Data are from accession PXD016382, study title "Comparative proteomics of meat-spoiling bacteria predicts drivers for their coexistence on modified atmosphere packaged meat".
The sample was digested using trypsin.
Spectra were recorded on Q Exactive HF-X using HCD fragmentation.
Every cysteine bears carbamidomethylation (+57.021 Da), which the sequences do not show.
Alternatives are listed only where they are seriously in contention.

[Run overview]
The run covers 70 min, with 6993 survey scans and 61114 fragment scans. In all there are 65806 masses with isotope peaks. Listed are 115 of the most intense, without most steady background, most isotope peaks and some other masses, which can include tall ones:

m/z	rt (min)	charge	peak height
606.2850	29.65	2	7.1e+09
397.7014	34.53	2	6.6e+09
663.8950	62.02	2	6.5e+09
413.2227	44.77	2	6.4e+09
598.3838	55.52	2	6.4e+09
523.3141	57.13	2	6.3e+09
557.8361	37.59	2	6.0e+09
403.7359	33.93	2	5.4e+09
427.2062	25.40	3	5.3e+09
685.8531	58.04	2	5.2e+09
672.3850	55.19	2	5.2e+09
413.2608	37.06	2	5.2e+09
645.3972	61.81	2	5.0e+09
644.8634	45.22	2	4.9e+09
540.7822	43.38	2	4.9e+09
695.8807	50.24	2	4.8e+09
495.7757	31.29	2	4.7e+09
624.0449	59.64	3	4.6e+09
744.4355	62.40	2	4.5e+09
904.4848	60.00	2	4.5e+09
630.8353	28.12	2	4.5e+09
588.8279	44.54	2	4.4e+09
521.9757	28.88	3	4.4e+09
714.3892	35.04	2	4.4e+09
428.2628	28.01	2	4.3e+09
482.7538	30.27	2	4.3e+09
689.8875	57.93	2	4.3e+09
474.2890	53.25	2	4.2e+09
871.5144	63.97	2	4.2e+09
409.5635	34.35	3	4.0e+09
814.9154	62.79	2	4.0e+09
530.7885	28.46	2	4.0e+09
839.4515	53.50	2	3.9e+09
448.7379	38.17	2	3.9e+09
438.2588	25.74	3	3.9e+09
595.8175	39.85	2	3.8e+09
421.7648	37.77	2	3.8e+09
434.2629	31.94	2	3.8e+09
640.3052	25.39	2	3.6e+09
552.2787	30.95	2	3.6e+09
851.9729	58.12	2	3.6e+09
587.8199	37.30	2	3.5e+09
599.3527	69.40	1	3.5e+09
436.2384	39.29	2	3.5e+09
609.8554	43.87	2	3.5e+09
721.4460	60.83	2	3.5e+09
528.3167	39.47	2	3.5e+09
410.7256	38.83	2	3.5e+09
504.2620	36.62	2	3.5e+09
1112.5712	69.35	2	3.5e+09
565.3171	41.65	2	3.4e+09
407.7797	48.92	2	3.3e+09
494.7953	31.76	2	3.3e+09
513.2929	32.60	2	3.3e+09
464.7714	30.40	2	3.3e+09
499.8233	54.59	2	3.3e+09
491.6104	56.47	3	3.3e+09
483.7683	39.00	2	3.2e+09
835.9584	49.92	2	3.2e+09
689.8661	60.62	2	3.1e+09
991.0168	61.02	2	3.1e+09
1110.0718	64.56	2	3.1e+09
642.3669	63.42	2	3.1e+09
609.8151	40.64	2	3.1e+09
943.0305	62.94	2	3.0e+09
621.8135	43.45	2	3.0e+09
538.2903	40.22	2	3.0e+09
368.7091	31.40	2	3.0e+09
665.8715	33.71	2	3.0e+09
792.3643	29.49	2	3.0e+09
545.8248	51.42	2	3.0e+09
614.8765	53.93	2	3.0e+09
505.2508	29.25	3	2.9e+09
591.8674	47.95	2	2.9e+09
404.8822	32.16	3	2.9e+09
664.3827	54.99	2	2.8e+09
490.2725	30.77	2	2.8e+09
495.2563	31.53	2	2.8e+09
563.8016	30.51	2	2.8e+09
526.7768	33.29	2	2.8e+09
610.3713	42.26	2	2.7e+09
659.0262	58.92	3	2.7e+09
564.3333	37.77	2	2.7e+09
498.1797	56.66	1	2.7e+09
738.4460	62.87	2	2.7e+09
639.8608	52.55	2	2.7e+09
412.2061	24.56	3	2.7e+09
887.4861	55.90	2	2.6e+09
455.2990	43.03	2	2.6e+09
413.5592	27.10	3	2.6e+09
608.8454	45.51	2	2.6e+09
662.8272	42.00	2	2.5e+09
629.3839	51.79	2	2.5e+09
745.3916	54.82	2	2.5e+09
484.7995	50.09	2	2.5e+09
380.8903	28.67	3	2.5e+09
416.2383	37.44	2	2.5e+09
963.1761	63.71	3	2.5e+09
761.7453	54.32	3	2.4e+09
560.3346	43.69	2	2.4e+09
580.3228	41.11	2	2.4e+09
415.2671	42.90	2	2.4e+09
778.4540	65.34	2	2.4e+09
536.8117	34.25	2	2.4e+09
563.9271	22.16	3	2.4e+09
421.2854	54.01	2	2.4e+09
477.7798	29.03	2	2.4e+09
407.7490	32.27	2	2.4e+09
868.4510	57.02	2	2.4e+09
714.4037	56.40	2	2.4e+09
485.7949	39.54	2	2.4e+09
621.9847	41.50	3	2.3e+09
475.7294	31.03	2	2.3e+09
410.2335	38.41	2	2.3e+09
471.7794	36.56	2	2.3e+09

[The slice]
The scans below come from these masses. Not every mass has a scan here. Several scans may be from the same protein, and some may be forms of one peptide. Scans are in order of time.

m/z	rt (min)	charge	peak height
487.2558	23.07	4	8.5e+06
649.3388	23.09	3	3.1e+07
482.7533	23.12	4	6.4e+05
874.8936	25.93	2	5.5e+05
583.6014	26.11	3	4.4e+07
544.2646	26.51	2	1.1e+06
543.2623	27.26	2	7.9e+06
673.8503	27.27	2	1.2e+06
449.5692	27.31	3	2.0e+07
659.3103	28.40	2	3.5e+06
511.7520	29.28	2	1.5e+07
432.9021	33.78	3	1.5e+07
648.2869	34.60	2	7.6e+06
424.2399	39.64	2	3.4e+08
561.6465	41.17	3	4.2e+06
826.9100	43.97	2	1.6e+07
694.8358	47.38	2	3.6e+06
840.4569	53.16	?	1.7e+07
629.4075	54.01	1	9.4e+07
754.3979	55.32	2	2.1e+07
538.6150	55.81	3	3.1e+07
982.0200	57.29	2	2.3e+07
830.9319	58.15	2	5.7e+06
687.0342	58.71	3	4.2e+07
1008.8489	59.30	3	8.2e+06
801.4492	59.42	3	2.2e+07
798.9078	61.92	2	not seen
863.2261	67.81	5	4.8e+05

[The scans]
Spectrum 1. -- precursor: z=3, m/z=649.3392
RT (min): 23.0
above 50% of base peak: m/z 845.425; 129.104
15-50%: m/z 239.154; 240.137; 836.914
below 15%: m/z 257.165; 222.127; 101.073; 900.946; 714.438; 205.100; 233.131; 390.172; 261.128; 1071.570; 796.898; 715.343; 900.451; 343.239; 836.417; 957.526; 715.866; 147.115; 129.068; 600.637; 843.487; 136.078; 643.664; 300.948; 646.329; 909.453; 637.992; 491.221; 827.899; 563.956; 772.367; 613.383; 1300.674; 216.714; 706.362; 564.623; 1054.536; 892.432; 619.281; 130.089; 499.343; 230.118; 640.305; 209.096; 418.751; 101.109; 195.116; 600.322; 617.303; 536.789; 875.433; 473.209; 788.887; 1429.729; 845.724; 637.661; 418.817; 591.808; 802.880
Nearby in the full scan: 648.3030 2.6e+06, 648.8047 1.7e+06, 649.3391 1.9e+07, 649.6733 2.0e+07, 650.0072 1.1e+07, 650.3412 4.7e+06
Possible peptides:
1) KQPYETQNNETNRPVK	99%
What each peak is:
101.07,immonium Q
101.11,a1
129.10,y1-H2O
130.09,y1-NH3
136.08,immonium Y
147.12,y1
230.12,int TQ
233.13,int PY-CO
239.15,b2-H2O
240.14,b2-NH3
257.17,b2
261.13,int PY
343.24,y3
390.17,int PYE
473.21,int ETQN
491.22,int PYET
499.34,y4
563.96,y14^3
591.81,y10-NH3^2
600.32,y10^2
613.38,y5
619.28,int PYETQ
643.66,parent-NH3^3
646.33,b5
706.36,y12-H2O^2
714.44,y6
796.90,y13^2
836.42,y14-H2O^2
836.91,y14-NH3^2
843.49,y7
845.43,y14^2
875.43,b7
900.45,b15^2
900.95,y15-NH3^2
909.45,y15^2
957.53,y8
1054.54,y9-NH3
1071.57,y9
1300.67,y11
1429.73,y12

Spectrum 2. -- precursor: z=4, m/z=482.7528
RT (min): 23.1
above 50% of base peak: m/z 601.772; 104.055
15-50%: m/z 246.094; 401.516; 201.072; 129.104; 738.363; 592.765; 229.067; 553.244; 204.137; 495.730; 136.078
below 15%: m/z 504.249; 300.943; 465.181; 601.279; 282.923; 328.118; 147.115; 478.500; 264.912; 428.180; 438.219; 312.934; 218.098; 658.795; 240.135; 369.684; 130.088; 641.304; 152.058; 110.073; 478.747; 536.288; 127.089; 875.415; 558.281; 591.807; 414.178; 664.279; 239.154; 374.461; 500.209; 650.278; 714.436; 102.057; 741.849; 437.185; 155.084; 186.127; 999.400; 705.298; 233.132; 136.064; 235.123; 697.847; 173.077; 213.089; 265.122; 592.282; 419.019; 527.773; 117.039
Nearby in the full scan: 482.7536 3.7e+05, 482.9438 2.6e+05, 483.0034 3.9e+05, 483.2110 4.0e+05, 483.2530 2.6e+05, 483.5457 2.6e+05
Possible peptides:
1) KQPYET[Dehydrated]QNNETNRPVK	15%
2) KQPYE[Dehydrated]TQNNETNRPVK	5%
3) KQPYETQNNE[Dehydrated]TNRPVK	5%
4) another sequence or form	75%
What each peak is for the first candidate:
130.09,y1-NH3
136.08,immonium Y
147.12,y1
239.15,b2-H2O
240.14,b2-NH3
527.77,y9-NH3^2
536.29,y9^2
591.81,y10-NH3^2
697.85,y12-NH3^2
714.44,y6

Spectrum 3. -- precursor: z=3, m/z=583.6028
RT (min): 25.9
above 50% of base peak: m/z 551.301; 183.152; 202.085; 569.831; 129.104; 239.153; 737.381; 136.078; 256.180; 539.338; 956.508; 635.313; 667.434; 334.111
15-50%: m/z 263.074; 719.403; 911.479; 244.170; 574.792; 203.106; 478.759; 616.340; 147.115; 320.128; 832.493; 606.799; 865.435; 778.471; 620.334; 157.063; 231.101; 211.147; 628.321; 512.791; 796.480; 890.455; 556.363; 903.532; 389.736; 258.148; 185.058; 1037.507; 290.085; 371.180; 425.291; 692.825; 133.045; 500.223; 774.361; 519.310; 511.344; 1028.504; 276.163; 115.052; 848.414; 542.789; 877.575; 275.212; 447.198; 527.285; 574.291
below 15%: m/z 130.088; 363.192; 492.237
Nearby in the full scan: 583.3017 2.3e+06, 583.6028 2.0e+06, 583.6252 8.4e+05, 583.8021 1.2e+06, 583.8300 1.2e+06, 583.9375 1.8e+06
Possible peptides:
1) SNYDGPSYQGGQNHPK	99%
What each peak is:
129.10,y1-H2O
130.09,y1-NH3
136.08,immonium Y
147.12,y1
185.06,b2-NH3
202.09,b2
244.17,y2
606.80,y11^2
635.31,y12^2
692.83,y13^2
737.38,y7
774.36,y14^2
848.41,y8-NH3
865.44,y8
1028.50,y9

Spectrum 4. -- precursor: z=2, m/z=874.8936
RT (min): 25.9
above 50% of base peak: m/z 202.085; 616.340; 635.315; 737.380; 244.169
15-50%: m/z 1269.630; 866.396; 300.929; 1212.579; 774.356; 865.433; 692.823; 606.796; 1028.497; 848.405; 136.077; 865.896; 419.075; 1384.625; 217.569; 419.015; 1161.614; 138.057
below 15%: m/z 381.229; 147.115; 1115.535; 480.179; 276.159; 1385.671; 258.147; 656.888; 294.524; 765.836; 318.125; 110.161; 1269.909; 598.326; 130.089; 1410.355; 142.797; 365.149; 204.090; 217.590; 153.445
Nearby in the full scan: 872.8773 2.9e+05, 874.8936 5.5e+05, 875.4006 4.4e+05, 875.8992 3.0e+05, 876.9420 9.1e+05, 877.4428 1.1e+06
The same neutral mass as scan 3, in a different charge state and at about the same time. Shared peaks include that scan's y2, y7, y8, y9, y11^2, y12^2, y13^2 and y14^2.
Possible peptides:
1) SNYDGPSYQGGQNHPK	99%
What each peak is:
130.09,y1-NH3
136.08,immonium Y
147.12,y1
202.09,b2
244.17,y2
365.15,b3
381.23,y3
480.18,b4
606.80,y11^2
635.32,y12^2
692.82,y13^2
737.38,y7
765.84,y14-NH3^2
774.36,y14^2
848.41,y8-NH3
865.43,y8
865.90,parent-H2O^2
866.40,parent-NH3^2
1028.50,y9
1115.54,y10
1212.58,y11
1269.63,y12
1384.63,y13

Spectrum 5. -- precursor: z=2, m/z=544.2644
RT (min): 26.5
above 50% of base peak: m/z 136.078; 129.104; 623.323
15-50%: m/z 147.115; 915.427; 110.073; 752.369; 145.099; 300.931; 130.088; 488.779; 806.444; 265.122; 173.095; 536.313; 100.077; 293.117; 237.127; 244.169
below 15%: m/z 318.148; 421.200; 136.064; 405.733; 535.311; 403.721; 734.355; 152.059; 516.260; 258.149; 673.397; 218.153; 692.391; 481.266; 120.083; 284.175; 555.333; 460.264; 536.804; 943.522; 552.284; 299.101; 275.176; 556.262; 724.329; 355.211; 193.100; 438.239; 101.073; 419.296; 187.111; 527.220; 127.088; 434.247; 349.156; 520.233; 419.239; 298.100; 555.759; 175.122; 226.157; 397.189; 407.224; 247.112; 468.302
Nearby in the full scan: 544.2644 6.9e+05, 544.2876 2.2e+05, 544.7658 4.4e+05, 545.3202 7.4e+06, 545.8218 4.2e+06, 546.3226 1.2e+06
Possible peptides:
1) ATYEANYQK	99%
What each peak is:
101.07,immonium Q
129.10,y1-H2O
130.09,y1-NH3
136.08,immonium Y
145.10,a2
147.12,y1
173.10,b2
237.13,int TY-CO
247.11,int TY-H2O
258.15,y2-NH3
265.12,int TY
275.18,y2
293.12,int YE
318.15,b3-H2O
349.16,int ANY
438.24,y3
552.28,y4
623.32,y5
734.36,y6-H2O
752.37,y6
915.43,y7

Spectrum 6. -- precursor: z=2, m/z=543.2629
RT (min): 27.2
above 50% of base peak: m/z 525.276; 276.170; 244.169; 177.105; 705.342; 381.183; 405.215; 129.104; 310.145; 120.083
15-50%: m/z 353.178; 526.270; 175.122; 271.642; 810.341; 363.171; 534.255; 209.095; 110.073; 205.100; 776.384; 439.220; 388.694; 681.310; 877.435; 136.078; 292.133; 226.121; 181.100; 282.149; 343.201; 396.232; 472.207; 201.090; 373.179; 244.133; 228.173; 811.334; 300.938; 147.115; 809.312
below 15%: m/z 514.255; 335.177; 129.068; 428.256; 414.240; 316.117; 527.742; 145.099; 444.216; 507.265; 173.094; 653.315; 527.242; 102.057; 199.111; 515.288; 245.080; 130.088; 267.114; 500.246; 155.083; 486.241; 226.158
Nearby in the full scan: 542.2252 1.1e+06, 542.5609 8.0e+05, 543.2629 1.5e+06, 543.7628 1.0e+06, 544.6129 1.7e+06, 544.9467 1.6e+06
Possible peptides:
1) [Gln->pyro-Glu]-QPTAYHETR	99%
What each peak is:
102.06,immonium E
110.07,immonium H
136.08,immonium Y
145.10,int TA-CO
155.08,int TA-H2O
173.09,int TA
175.12,y1
181.10,a2
199.11,int PT
209.10,b2
267.11,int HE
271.64,y4^2
276.17,y2
282.15,a3
292.13,b3-H2O
310.15,b3
353.18,y5^2
363.17,b4-H2O
381.18,b4
388.69,y6^2
405.22,y3
439.22,y7^2
534.26,parent-H2O^2
653.32,a6
681.31,b6
705.34,y5
776.38,y6
877.44,y7

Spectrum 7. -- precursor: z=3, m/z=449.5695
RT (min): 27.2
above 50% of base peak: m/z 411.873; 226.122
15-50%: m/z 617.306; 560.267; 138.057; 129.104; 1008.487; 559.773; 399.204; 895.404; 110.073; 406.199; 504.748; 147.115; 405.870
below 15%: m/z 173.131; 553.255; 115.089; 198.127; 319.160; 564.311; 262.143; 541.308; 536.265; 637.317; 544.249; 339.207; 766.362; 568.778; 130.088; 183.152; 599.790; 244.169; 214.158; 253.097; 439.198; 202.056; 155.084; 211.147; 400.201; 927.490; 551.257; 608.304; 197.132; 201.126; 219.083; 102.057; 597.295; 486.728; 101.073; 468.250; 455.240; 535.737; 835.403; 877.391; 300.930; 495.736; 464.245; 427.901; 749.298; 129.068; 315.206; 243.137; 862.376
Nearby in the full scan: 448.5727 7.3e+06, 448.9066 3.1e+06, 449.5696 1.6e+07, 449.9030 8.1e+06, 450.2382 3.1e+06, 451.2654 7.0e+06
Possible peptides:
1) IPQIEETHHDK	99%
What each peak is:
101.07,immonium Q
102.06,immonium E
110.07,immonium H
129.10,y1-H2O
130.09,y1-NH3
147.12,y1
183.15,a2
198.13,int PQ-CO
211.15,b2
226.12,int PQ
243.14,int IE
253.10,int HD
262.14,y2
319.16,y5^2
339.21,b3
399.20,y3
411.87,y10^3
439.20,y7-H2O^2
468.25,int PQIE
504.75,y8^2
536.27,y4
559.77,y9-H2O^2
560.27,y9-NH3^2
564.31,b5-NH3
568.78,y9^2
597.30,int PQIEE
608.30,y10-H2O^2
617.31,y10^2
637.32,y5
766.36,y6
877.39,y7-H2O
895.40,y7
1008.49,y8

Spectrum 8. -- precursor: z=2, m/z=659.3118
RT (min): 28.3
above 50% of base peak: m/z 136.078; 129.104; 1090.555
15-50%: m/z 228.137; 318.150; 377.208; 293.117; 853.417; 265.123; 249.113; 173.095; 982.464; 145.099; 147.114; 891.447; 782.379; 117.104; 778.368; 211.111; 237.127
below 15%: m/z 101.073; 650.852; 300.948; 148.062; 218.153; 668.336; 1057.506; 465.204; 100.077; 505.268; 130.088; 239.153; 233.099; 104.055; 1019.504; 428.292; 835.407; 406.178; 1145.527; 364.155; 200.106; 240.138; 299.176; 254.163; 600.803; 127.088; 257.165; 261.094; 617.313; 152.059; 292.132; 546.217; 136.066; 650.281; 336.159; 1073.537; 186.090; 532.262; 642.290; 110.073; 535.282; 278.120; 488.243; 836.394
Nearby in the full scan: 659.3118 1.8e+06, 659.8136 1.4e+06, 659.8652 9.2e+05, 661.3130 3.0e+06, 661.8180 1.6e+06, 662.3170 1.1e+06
Compared with scan 5, the neutral mass is about 230.09 Da heavier. Recurring here: that scan's b2. Moved by the same mass: that scan's y1 to 377.21 (y3 here), y2 to 505.27 (y4 here), y3 to 668.34 (y5 here), y4 to 782.38 (y6 here), y5 to 853.42 (y7 here).
Possible peptides:
1) ATYEANYQKTE	99%
What each peak is:
101.07,immonium Q
136.08,immonium Y
145.10,a2
148.06,y1
173.10,b2
249.11,y2
318.15,b3-H2O
336.16,b3
364.16,int YEA
377.21,y3
406.18,int NYQ
465.20,b4
488.24,y4-NH3
505.27,y4
650.28,b6
668.34,y5
782.38,y6
835.41,y7-H2O
836.39,y7-NH3
853.42,y7
982.46,y8
1145.53,y9

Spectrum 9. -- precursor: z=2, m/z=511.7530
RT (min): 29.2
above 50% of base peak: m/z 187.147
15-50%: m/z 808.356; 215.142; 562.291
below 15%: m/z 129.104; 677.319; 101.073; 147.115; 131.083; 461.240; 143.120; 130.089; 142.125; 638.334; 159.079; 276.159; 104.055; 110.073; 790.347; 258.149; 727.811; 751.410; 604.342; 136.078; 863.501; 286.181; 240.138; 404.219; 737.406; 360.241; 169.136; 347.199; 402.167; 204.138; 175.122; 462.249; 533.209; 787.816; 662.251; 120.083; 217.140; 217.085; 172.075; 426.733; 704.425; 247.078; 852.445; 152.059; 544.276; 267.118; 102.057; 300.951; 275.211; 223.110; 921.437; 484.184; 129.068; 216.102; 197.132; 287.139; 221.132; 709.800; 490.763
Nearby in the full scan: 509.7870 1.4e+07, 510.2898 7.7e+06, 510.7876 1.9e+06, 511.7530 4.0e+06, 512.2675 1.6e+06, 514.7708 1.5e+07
Possible peptides:
1) TIMDTGGAEK	99%
What each peak is:
101.07,int GA-CO
102.06,immonium E
104.06,immonium M
129.07,int GA
129.10,y1-H2O
130.09,y1-NH3
131.08,int TG-CO
147.12,y1
159.08,int TG
187.15,a2
197.13,b2-H2O
215.14,b2
216.10,int TGG
217.09,int DT
247.08,int MD
258.15,y2-H2O
276.16,y2
287.14,int TGGA
347.20,y3
404.22,y4
461.24,y5
544.28,y6-H2O
562.29,y6
677.32,y7
790.35,y8-H2O
808.36,y8

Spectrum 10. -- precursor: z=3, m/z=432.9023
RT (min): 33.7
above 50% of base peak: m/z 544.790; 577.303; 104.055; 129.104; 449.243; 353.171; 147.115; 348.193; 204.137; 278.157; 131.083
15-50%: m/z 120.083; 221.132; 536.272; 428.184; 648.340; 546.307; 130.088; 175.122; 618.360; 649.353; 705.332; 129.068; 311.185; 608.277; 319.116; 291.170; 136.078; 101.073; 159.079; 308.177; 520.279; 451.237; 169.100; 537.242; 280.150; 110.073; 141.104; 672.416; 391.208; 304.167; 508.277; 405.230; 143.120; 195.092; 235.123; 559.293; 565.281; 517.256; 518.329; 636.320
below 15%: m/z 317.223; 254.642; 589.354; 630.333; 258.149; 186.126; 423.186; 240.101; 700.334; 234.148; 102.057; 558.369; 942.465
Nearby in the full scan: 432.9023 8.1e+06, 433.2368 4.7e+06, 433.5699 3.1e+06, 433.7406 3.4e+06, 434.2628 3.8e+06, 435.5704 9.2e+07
Possible peptides:
1) MPHGLIAGATGSGK	99%
What each peak is:
104.06,immonium M
110.07,immonium H
129.10,y1-H2O
130.09,y1-NH3
147.12,y1
186.13,y2-H2O
204.14,y2
280.15,y7-H2O^2
291.17,y3
308.18,int HGL
311.19,y11^3
348.19,y4
405.23,int PHGL
423.19,b4
449.24,y5
508.28,a5
520.28,y6
536.27,b5
559.29,y7-H2O
577.30,y7
589.35,int PHGLIA
630.33,y8-H2O
648.34,y8
649.35,b6

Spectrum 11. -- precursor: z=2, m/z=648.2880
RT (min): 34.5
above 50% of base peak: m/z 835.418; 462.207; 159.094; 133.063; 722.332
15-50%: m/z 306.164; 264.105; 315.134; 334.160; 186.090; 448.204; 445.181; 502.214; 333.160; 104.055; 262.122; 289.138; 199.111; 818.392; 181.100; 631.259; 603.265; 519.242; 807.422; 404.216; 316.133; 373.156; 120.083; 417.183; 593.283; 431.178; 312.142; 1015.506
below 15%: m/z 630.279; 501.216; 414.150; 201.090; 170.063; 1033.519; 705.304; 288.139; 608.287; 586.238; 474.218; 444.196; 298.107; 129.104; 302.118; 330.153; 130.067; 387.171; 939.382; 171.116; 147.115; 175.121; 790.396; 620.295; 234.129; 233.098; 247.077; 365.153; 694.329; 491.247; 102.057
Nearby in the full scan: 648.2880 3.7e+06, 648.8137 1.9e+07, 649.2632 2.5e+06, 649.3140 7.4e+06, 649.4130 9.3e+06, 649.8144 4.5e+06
Possible peptides: no reliable match

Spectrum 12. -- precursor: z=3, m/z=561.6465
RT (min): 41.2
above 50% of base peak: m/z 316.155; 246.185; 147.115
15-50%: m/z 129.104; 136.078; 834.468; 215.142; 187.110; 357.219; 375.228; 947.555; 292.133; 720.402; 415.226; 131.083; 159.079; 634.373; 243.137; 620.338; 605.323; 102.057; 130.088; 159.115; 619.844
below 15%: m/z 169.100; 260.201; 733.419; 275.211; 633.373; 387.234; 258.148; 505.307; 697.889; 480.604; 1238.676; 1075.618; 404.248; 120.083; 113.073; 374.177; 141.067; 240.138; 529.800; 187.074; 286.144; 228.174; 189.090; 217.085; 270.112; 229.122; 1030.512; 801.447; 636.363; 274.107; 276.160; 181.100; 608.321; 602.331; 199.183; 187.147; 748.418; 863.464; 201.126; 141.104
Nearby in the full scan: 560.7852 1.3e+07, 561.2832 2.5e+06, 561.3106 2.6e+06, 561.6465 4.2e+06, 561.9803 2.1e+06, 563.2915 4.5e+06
Possible peptides:
1) IEPALKDNPVSLEEK at M+1	90%
What each peak is:
102.06,immonium E
129.10,y1-H2O
130.09,y1-NH3
147.12,y1
215.14,a2
243.14,b2
258.15,y2-H2O
276.16,y2
480.60,y13^3
605.32,y5
720.40,y13^2
801.45,y7
1030.51,y9

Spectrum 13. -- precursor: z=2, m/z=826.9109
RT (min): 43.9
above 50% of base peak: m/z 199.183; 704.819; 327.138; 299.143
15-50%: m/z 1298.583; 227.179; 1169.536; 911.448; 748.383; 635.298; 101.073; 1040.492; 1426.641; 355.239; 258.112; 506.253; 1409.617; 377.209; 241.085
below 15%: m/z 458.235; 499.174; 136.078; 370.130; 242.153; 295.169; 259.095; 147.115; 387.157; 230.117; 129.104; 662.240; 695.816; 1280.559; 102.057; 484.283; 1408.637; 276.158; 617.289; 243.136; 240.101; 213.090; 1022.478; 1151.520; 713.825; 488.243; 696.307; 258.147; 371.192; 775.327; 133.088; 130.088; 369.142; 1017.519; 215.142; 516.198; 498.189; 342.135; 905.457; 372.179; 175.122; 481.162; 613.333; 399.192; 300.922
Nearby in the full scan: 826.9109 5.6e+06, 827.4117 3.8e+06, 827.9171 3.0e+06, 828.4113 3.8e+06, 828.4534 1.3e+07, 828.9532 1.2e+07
Possible peptides:
1) LIQEEEYLEETEK	99%
What each peak is:
101.07,immonium Q
102.06,immonium E
129.10,y1-H2O
130.09,y1-NH3
136.08,immonium Y
147.12,y1
199.18,a2
215.14,int LE-CO
227.18,b2
230.12,int QE-CO
240.10,int QE-H2O
241.09,int EE-H2O
242.15,int IQ
243.14,int LE
258.11,int QE
258.15,y2-H2O
259.10,int EE
276.16,y2
355.24,b3
372.18,int LEE
377.21,y3
387.16,int QEE
484.28,b4
488.24,y4-H2O
506.25,y4
516.20,int QEEE
613.33,b5
617.29,y5-H2O
635.30,y5
704.82,y11-H2O^2
713.83,y11^2
748.38,y6
911.45,y7
1022.48,y8-H2O
1040.49,y8
1151.52,y9-H2O
1169.54,y9
1280.56,y10-H2O
1298.58,y10
1408.64,y11-H2O
1409.62,y11-NH3
1426.64,y11

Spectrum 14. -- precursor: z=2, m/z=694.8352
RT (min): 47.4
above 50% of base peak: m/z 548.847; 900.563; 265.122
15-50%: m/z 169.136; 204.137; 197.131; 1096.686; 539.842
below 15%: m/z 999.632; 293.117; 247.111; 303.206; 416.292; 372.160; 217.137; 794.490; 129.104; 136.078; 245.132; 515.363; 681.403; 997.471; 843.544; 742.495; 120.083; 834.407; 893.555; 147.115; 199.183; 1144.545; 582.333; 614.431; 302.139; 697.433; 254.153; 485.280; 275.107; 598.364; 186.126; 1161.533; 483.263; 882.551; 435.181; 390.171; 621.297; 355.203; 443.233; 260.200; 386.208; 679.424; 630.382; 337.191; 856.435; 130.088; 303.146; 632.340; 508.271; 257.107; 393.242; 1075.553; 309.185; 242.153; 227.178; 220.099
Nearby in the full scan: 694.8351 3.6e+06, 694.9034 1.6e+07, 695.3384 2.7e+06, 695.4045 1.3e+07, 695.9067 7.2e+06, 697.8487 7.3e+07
Possible peptides:
1) FPFYSDTEQVR	90%
What each peak is:
120.08,immonium F
136.08,immonium Y
217.14,a2
245.13,b2
621.30,y10^2
632.34,y5
834.41,y7
997.47,y8
1144.55,y9
Probably mixed in: EYPVGTQVVLVGK, charge 2, m/z 694.90; its peaks: y1 147.12, y2 204.14, b2 293.12, y3 303.21, b3 390.17, y4 416.29, y5 515.36, y6 614.43, y7 742.50, y8 843.54, y9 900.56, y10 999.63, y11 1096.69

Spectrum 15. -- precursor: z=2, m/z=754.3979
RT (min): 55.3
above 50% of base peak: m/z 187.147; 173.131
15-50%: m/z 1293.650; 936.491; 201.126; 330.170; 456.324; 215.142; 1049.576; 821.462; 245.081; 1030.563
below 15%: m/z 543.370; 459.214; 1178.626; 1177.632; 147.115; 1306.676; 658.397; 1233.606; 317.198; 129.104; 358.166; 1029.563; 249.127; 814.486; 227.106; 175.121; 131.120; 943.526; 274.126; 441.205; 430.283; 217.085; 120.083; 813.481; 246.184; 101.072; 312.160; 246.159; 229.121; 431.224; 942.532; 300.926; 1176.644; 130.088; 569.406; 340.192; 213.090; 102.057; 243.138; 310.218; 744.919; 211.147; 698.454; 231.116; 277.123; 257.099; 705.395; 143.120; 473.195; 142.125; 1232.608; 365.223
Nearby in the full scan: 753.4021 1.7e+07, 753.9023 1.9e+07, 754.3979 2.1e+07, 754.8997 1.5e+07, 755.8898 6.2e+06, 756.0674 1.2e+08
Possible peptides:
1) TIDEIDYDLLAAR	99%
What each peak is:
102.06,immonium E
175.12,y1
187.15,a2
215.14,b2
217.09,int DE-CO
229.12,int ID
243.14,int EI
245.08,int DE
246.16,y2
312.16,b3-H2O
317.20,y3
330.17,b3
358.17,int IDE
430.28,y4
441.21,b4-H2O
459.21,b4
473.20,int DEID
543.37,y5
658.40,y6
821.46,y7
936.49,y8
1049.58,y9
1178.63,y10
1293.65,y11
Probably mixed in: SIEFSEDELPLVK, charge 2, m/z 753.40; its peaks: y1 147.12, b2 201.13, y2 246.18, y4 456.32, y5 569.41, y6 698.45, y7 813.48, y8 942.53, y9 1029.56

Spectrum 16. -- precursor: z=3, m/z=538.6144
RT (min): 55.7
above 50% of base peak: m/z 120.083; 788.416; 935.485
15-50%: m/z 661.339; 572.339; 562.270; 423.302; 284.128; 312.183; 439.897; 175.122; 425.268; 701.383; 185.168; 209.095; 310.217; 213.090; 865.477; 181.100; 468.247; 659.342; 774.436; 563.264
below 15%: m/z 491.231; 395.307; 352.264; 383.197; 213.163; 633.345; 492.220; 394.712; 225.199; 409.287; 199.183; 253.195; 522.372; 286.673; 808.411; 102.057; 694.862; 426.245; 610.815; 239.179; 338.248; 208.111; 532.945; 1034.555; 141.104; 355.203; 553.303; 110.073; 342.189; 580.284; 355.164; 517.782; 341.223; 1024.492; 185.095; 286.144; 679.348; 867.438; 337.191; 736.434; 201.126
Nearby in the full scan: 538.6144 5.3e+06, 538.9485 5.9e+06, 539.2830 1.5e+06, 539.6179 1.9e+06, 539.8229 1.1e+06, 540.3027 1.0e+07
Possible peptides:
1) QPAPDAVFSEFLHR	99%
What each peak is:
102.06,immonium E
110.07,immonium H
120.08,immonium F
175.12,y1
185.10,int PD-CO
208.11,b2-H2O
209.10,b2-NH3
213.09,int PD
284.13,int APD
286.14,int DAV
286.67,y4^2
312.18,y2
342.19,y5-H2O^2
355.16,int APDA
383.20,int PDAV
394.71,y6^2
425.27,y3
439.90,y11^3
468.25,y7^2
491.23,b5-H2O
492.22,b5-NH3
517.78,y8^2
553.30,y9^2
562.27,b6-H2O
572.34,y4
580.28,b6
610.82,y10^2
659.34,y11^2
661.34,b7-H2O
679.35,b7
694.86,y12^2
701.38,y5
788.42,y6
808.41,b8-H2O
935.49,y7
1024.49,b10-H2O
1034.56,y8

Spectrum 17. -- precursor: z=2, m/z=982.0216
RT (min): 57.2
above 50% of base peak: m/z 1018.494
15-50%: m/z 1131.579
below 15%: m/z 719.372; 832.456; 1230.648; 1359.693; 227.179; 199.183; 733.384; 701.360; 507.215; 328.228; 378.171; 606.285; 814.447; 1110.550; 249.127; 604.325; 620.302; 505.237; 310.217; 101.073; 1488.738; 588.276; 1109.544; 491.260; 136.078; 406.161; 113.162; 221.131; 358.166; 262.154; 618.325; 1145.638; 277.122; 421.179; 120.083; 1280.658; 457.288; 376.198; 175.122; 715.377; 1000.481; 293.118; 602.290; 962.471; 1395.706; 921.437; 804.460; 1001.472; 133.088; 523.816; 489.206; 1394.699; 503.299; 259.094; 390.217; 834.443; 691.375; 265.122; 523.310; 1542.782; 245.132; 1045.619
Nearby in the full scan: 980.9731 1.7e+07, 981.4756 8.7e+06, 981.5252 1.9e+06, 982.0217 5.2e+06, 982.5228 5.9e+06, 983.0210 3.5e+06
Possible peptides:
1) LITFEEVLPTSEVENSR	99%
What each peak is:
120.08,immonium F
175.12,y1
199.18,a2
221.13,int TF-CO
227.18,b2
245.13,y2-NH3
249.13,int TF
259.09,int EE
262.15,y2
277.12,int FE
310.22,b3-H2O
328.23,b3
358.17,int EEV
376.20,y3
378.17,int TFE
457.29,b4-H2O
505.24,y4
507.22,int TFEE
715.38,b6-H2O
733.38,b6
804.46,a7
814.45,b7-H2O
832.46,b7
921.44,y8
1000.48,y9-H2O
1001.47,y9-NH3
1018.49,y9
1131.58,y10
1230.65,y11
1488.74,y13

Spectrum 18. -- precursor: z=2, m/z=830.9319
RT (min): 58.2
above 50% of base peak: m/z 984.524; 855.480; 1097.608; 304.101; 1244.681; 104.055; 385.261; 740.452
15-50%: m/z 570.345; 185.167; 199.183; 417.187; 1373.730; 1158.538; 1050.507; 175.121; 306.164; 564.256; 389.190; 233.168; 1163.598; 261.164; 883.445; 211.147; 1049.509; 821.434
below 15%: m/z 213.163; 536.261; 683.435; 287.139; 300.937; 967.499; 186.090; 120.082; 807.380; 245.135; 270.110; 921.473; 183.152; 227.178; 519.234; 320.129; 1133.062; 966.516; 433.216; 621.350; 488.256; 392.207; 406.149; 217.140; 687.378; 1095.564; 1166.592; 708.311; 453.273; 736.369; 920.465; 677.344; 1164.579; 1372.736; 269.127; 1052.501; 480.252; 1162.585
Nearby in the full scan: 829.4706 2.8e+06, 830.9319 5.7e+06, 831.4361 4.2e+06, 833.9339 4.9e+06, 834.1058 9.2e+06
Possible peptides:
1) GDMLFLEN[Deamidated]GIGQPIR	99%
What each peak is:
104.06,immonium M
120.08,immonium F
175.12,y1
183.15,int PI-CO
186.09,int GQ
211.15,int PI
217.14,int ML-CO
233.17,int LF-CO
245.14,int ML
261.16,int LF
304.10,b3
385.26,y3
389.19,a4
392.21,int MLF
417.19,b4
536.26,a5
564.26,b5
570.35,y5
677.34,b6
683.44,y6
740.45,y7
855.48,y8
966.52,y9-H2O
967.50,y9-NH3
984.52,y9
1097.61,y10
1244.68,y11

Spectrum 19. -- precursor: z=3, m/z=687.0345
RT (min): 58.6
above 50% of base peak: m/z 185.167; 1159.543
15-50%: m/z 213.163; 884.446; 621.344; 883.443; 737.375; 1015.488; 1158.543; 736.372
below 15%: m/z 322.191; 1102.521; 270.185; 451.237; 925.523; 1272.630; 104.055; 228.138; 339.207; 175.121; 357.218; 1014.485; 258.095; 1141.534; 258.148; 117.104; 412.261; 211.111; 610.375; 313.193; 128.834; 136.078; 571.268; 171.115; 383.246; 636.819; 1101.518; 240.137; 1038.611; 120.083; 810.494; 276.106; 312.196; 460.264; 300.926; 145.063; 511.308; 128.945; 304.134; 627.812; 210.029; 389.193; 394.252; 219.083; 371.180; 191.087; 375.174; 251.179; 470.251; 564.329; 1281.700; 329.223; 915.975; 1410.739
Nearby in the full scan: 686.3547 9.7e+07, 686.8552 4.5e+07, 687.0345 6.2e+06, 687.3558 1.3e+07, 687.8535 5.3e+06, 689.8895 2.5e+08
Possible peptides:
1) VQGTYVENEIDSIVQHVK at M+1	90%
What each peak is:
136.08,immonium Y
211.11,b2-NH3
228.14,b2
383.25,y3
511.31,y4
610.38,y5
810.49,y7
915.98,y16^2
925.52,y8
1038.61,y9
1281.70,y11
1410.74,y12

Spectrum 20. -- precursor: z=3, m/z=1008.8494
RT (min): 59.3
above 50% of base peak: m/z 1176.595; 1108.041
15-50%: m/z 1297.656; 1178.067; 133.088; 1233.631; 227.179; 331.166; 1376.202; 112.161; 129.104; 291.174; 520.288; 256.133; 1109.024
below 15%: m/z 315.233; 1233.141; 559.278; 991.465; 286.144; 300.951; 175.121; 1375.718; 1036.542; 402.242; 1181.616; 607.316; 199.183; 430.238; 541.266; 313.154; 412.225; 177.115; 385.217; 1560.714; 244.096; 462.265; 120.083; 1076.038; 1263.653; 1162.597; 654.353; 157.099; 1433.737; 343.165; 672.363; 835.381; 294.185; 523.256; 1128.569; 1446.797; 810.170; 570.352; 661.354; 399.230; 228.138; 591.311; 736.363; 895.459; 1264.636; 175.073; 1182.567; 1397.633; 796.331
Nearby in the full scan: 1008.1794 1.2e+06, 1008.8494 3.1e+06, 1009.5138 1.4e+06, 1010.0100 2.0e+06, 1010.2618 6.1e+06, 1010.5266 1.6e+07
Possible peptides:
1) SSVGVEIPNQFSRPVMLSEVMESPEFK at M+1	90%
What each peak is:
120.08,immonium F
129.10,y1-H2O
175.07,b2
256.13,b3-H2O
286.14,int GVE
294.19,y2
313.15,b4-H2O
331.17,b4
399.23,int GVEI
402.24,a5
412.23,b5-H2O
430.24,b5
520.29,y4
541.27,b6-H2O
559.28,b6
607.32,y5
654.35,b7-H2O
672.36,b7
736.36,y6
1176.60,y20^2
1182.57,y10
1233.14,y21^2
1297.66,y22^2
1375.72,y24^2

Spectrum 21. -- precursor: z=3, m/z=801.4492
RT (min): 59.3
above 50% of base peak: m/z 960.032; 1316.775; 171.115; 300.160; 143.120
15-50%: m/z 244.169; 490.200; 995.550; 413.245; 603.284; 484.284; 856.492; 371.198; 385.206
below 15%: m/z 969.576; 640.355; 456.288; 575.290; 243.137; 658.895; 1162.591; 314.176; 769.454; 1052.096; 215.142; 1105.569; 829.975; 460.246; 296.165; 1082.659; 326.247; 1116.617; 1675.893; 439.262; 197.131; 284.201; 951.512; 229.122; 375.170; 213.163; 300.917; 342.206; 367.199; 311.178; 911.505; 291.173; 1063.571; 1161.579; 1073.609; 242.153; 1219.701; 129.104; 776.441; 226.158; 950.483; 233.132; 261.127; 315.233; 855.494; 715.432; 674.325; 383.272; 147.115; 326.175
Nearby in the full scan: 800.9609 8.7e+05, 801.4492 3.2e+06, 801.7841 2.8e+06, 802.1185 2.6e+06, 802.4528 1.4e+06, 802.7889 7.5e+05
Possible peptides:
1) AVELAPYNDIPHLLSPVISEPK	99%
What each peak is:
129.10,y1-H2O
143.12,a2
147.12,y1
171.12,b2
197.13,int PV
213.16,int VI
215.14,int EL-CO
226.16,y2-H2O
229.12,int VE
233.13,int PY-CO
243.14,int EL
244.17,y2
261.13,int PY
296.17,int ELA-H2O
300.16,b3
314.18,int ELA
326.18,int DIP
342.21,int VEL
375.17,int PYN
413.25,b4
456.29,a5
460.25,y4
484.28,b5
490.20,int PYND
603.28,int PYNDI
658.90,y12^2
715.43,y13^2
769.45,y7
829.98,y15^2
856.49,y8
911.51,y16^2
951.51,y17-NH3^2
960.03,y17^2
969.58,y9
995.55,y18^2
1052.10,y19^2
1082.66,y10
1116.62,y20^2
1316.78,y12

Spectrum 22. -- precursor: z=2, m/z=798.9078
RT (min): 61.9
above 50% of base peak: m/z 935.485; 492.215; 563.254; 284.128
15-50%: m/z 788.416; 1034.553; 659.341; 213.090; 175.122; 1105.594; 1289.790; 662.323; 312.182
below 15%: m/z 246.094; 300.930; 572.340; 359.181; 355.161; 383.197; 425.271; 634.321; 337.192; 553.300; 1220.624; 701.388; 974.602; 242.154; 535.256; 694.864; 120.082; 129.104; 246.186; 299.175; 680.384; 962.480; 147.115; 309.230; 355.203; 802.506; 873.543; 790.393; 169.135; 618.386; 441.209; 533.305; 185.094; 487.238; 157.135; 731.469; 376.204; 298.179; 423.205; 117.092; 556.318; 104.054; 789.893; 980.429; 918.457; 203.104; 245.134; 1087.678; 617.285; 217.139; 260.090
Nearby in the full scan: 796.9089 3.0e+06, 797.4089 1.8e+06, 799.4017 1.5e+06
Relative to scan 16, the neutral mass is about 17.02 Da lighter. Shared peaks include scan 16's y4, y5, y6, y7, y8, y9^2, y11^2 and y12^2. Moved by the same mass: that scan's b6 to 563.25, b7 to 662.32.
Possible peptides:
1) [Gln->pyro-Glu]-QPAPDAVFSEFLHR	99%
What each peak is:
120.08,immonium F
175.12,y1
185.09,int PD-CO
213.09,int PD
284.13,int APD
312.18,y2
359.18,b4-H2O
383.20,int PDAV
425.27,y3
492.22,b5
535.26,a6
553.30,y9^2
563.25,b6
572.34,y4
659.34,y11^2
662.32,b7
694.86,y12^2
701.39,y5
788.42,y6
789.89,parent-H2O^2
790.39,parent-NH3^2
918.46,y7-NH3
935.49,y7
1034.55,y8
1105.59,y9
1220.62,y10

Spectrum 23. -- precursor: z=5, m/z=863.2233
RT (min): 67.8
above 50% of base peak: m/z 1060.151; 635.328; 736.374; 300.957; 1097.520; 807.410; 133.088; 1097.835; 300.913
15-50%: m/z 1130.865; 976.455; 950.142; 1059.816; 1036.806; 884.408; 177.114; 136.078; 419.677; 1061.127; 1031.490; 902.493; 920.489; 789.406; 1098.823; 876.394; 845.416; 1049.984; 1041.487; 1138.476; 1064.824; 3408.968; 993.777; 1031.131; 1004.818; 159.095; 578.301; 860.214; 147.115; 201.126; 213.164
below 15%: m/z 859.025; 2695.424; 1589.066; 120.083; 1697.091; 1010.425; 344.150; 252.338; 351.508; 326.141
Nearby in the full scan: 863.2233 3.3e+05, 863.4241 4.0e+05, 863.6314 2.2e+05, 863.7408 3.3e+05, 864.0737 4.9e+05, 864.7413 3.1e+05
Possible peptides: unknown

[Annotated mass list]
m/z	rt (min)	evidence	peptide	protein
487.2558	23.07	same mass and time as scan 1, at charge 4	KQPYETQNNETNRPVK	DNA translocase stage III sporulation protein (A0A7Z8CYU1)
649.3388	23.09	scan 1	KQPYETQNNETNRPVK	DNA translocase stage III sporulation protein (A0A7Z8CYU1)
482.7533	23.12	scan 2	KQPYET[Dehydrated]QNNETNRPVK (only a guess)	DNA translocase stage III sporulation protein (A0A7Z8CYU1), if the peptide is right
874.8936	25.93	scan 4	SNYDGPSYQGGQNHPK	DNA translocase stage III sporulation protein (A0A7Z8CYU1)
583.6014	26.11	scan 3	SNYDGPSYQGGQNHPK	DNA translocase stage III sporulation protein (A0A7Z8CYU1)
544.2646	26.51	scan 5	ATYEANYQK	DNA translocase stage III sporulation protein (A0A7Z8CYU1)
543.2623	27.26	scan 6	[Gln->pyro-Glu]-QPTAYHETR	DNA translocase stage III sporulation protein (A0A7Z8CYU1)
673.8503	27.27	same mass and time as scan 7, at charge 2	IPQIEETHHDK	a variant or close relative of DNA translocase stage III sporulation protein (A0A7Z8CYU1)
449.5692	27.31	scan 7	IPQIEETHHDK	a variant or close relative of DNA translocase stage III sporulation protein (A0A7Z8CYU1)
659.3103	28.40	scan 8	ATYEANYQKTE	DNA translocase stage III sporulation protein (A0A7Z8CYU1)
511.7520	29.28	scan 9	TIMDTGGAEK	DNA translocase stage III sporulation protein (A0A7Z8CYU1)
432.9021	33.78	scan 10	MPHGLIAGATGSGK	DNA translocase stage III sporulation protein (A0A7Z8CYU1)
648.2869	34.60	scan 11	no label	-
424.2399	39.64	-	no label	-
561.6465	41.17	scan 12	IEPALKDNPVSLEEK at M+1	DNA translocase stage III sporulation protein (A0A7Z8CYU1)
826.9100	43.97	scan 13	LIQEEEYLEETEK	DNA translocase stage III sporulation protein (A0A7Z8CYU1)
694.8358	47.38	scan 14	FPFYSDTEQVR	DNA translocase stage III sporulation protein (A0A7Z8CYU1)
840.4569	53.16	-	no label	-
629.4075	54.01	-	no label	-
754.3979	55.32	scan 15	TIDEIDYDLLAAR	DNA translocase stage III sporulation protein (A0A7Z8CYU1)
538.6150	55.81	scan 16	QPAPDAVFSEFLHR	DNA translocase stage III sporulation protein (A0A7Z8CYU1)
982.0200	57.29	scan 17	LITFEEVLPTSEVENSR	DNA translocase stage III sporulation protein (A0A7Z8CYU1)
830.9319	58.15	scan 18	GDMLFLEN[Deamidated]GIGQPIR	DNA translocase stage III sporulation protein (A0A7Z8CYU1)
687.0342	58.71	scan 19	VQGTYVENEIDSIVQHVK at M+1	DNA translocase stage III sporulation protein (A0A7Z8CYU1)
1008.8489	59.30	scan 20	SSVGVEIPNQFSRPVMLSEVMESPEFK at M+1	DNA translocase stage III sporulation protein (A0A7Z8CYU1)
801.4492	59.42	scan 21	AVELAPYNDIPHLLSPVISEPK	DNA translocase stage III sporulation protein (A0A7Z8CYU1)
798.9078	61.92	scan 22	[Gln->pyro-Glu]-QPAPDAVFSEFLHR	DNA translocase stage III sporulation protein (A0A7Z8CYU1)
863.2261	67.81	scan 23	no label	-

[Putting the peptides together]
- Scans 1, 3, 4, 5, 6, 7, 8, 9, 10, 12, 13, 14, 15, 16, 17, 18, 19, 20, 21 and 22: 18 peptides of DNA translocase stage III sporulation protein (CKN69_08355, A0A7Z8CYU1) or of its close relatives. Scan 2 may belong here too.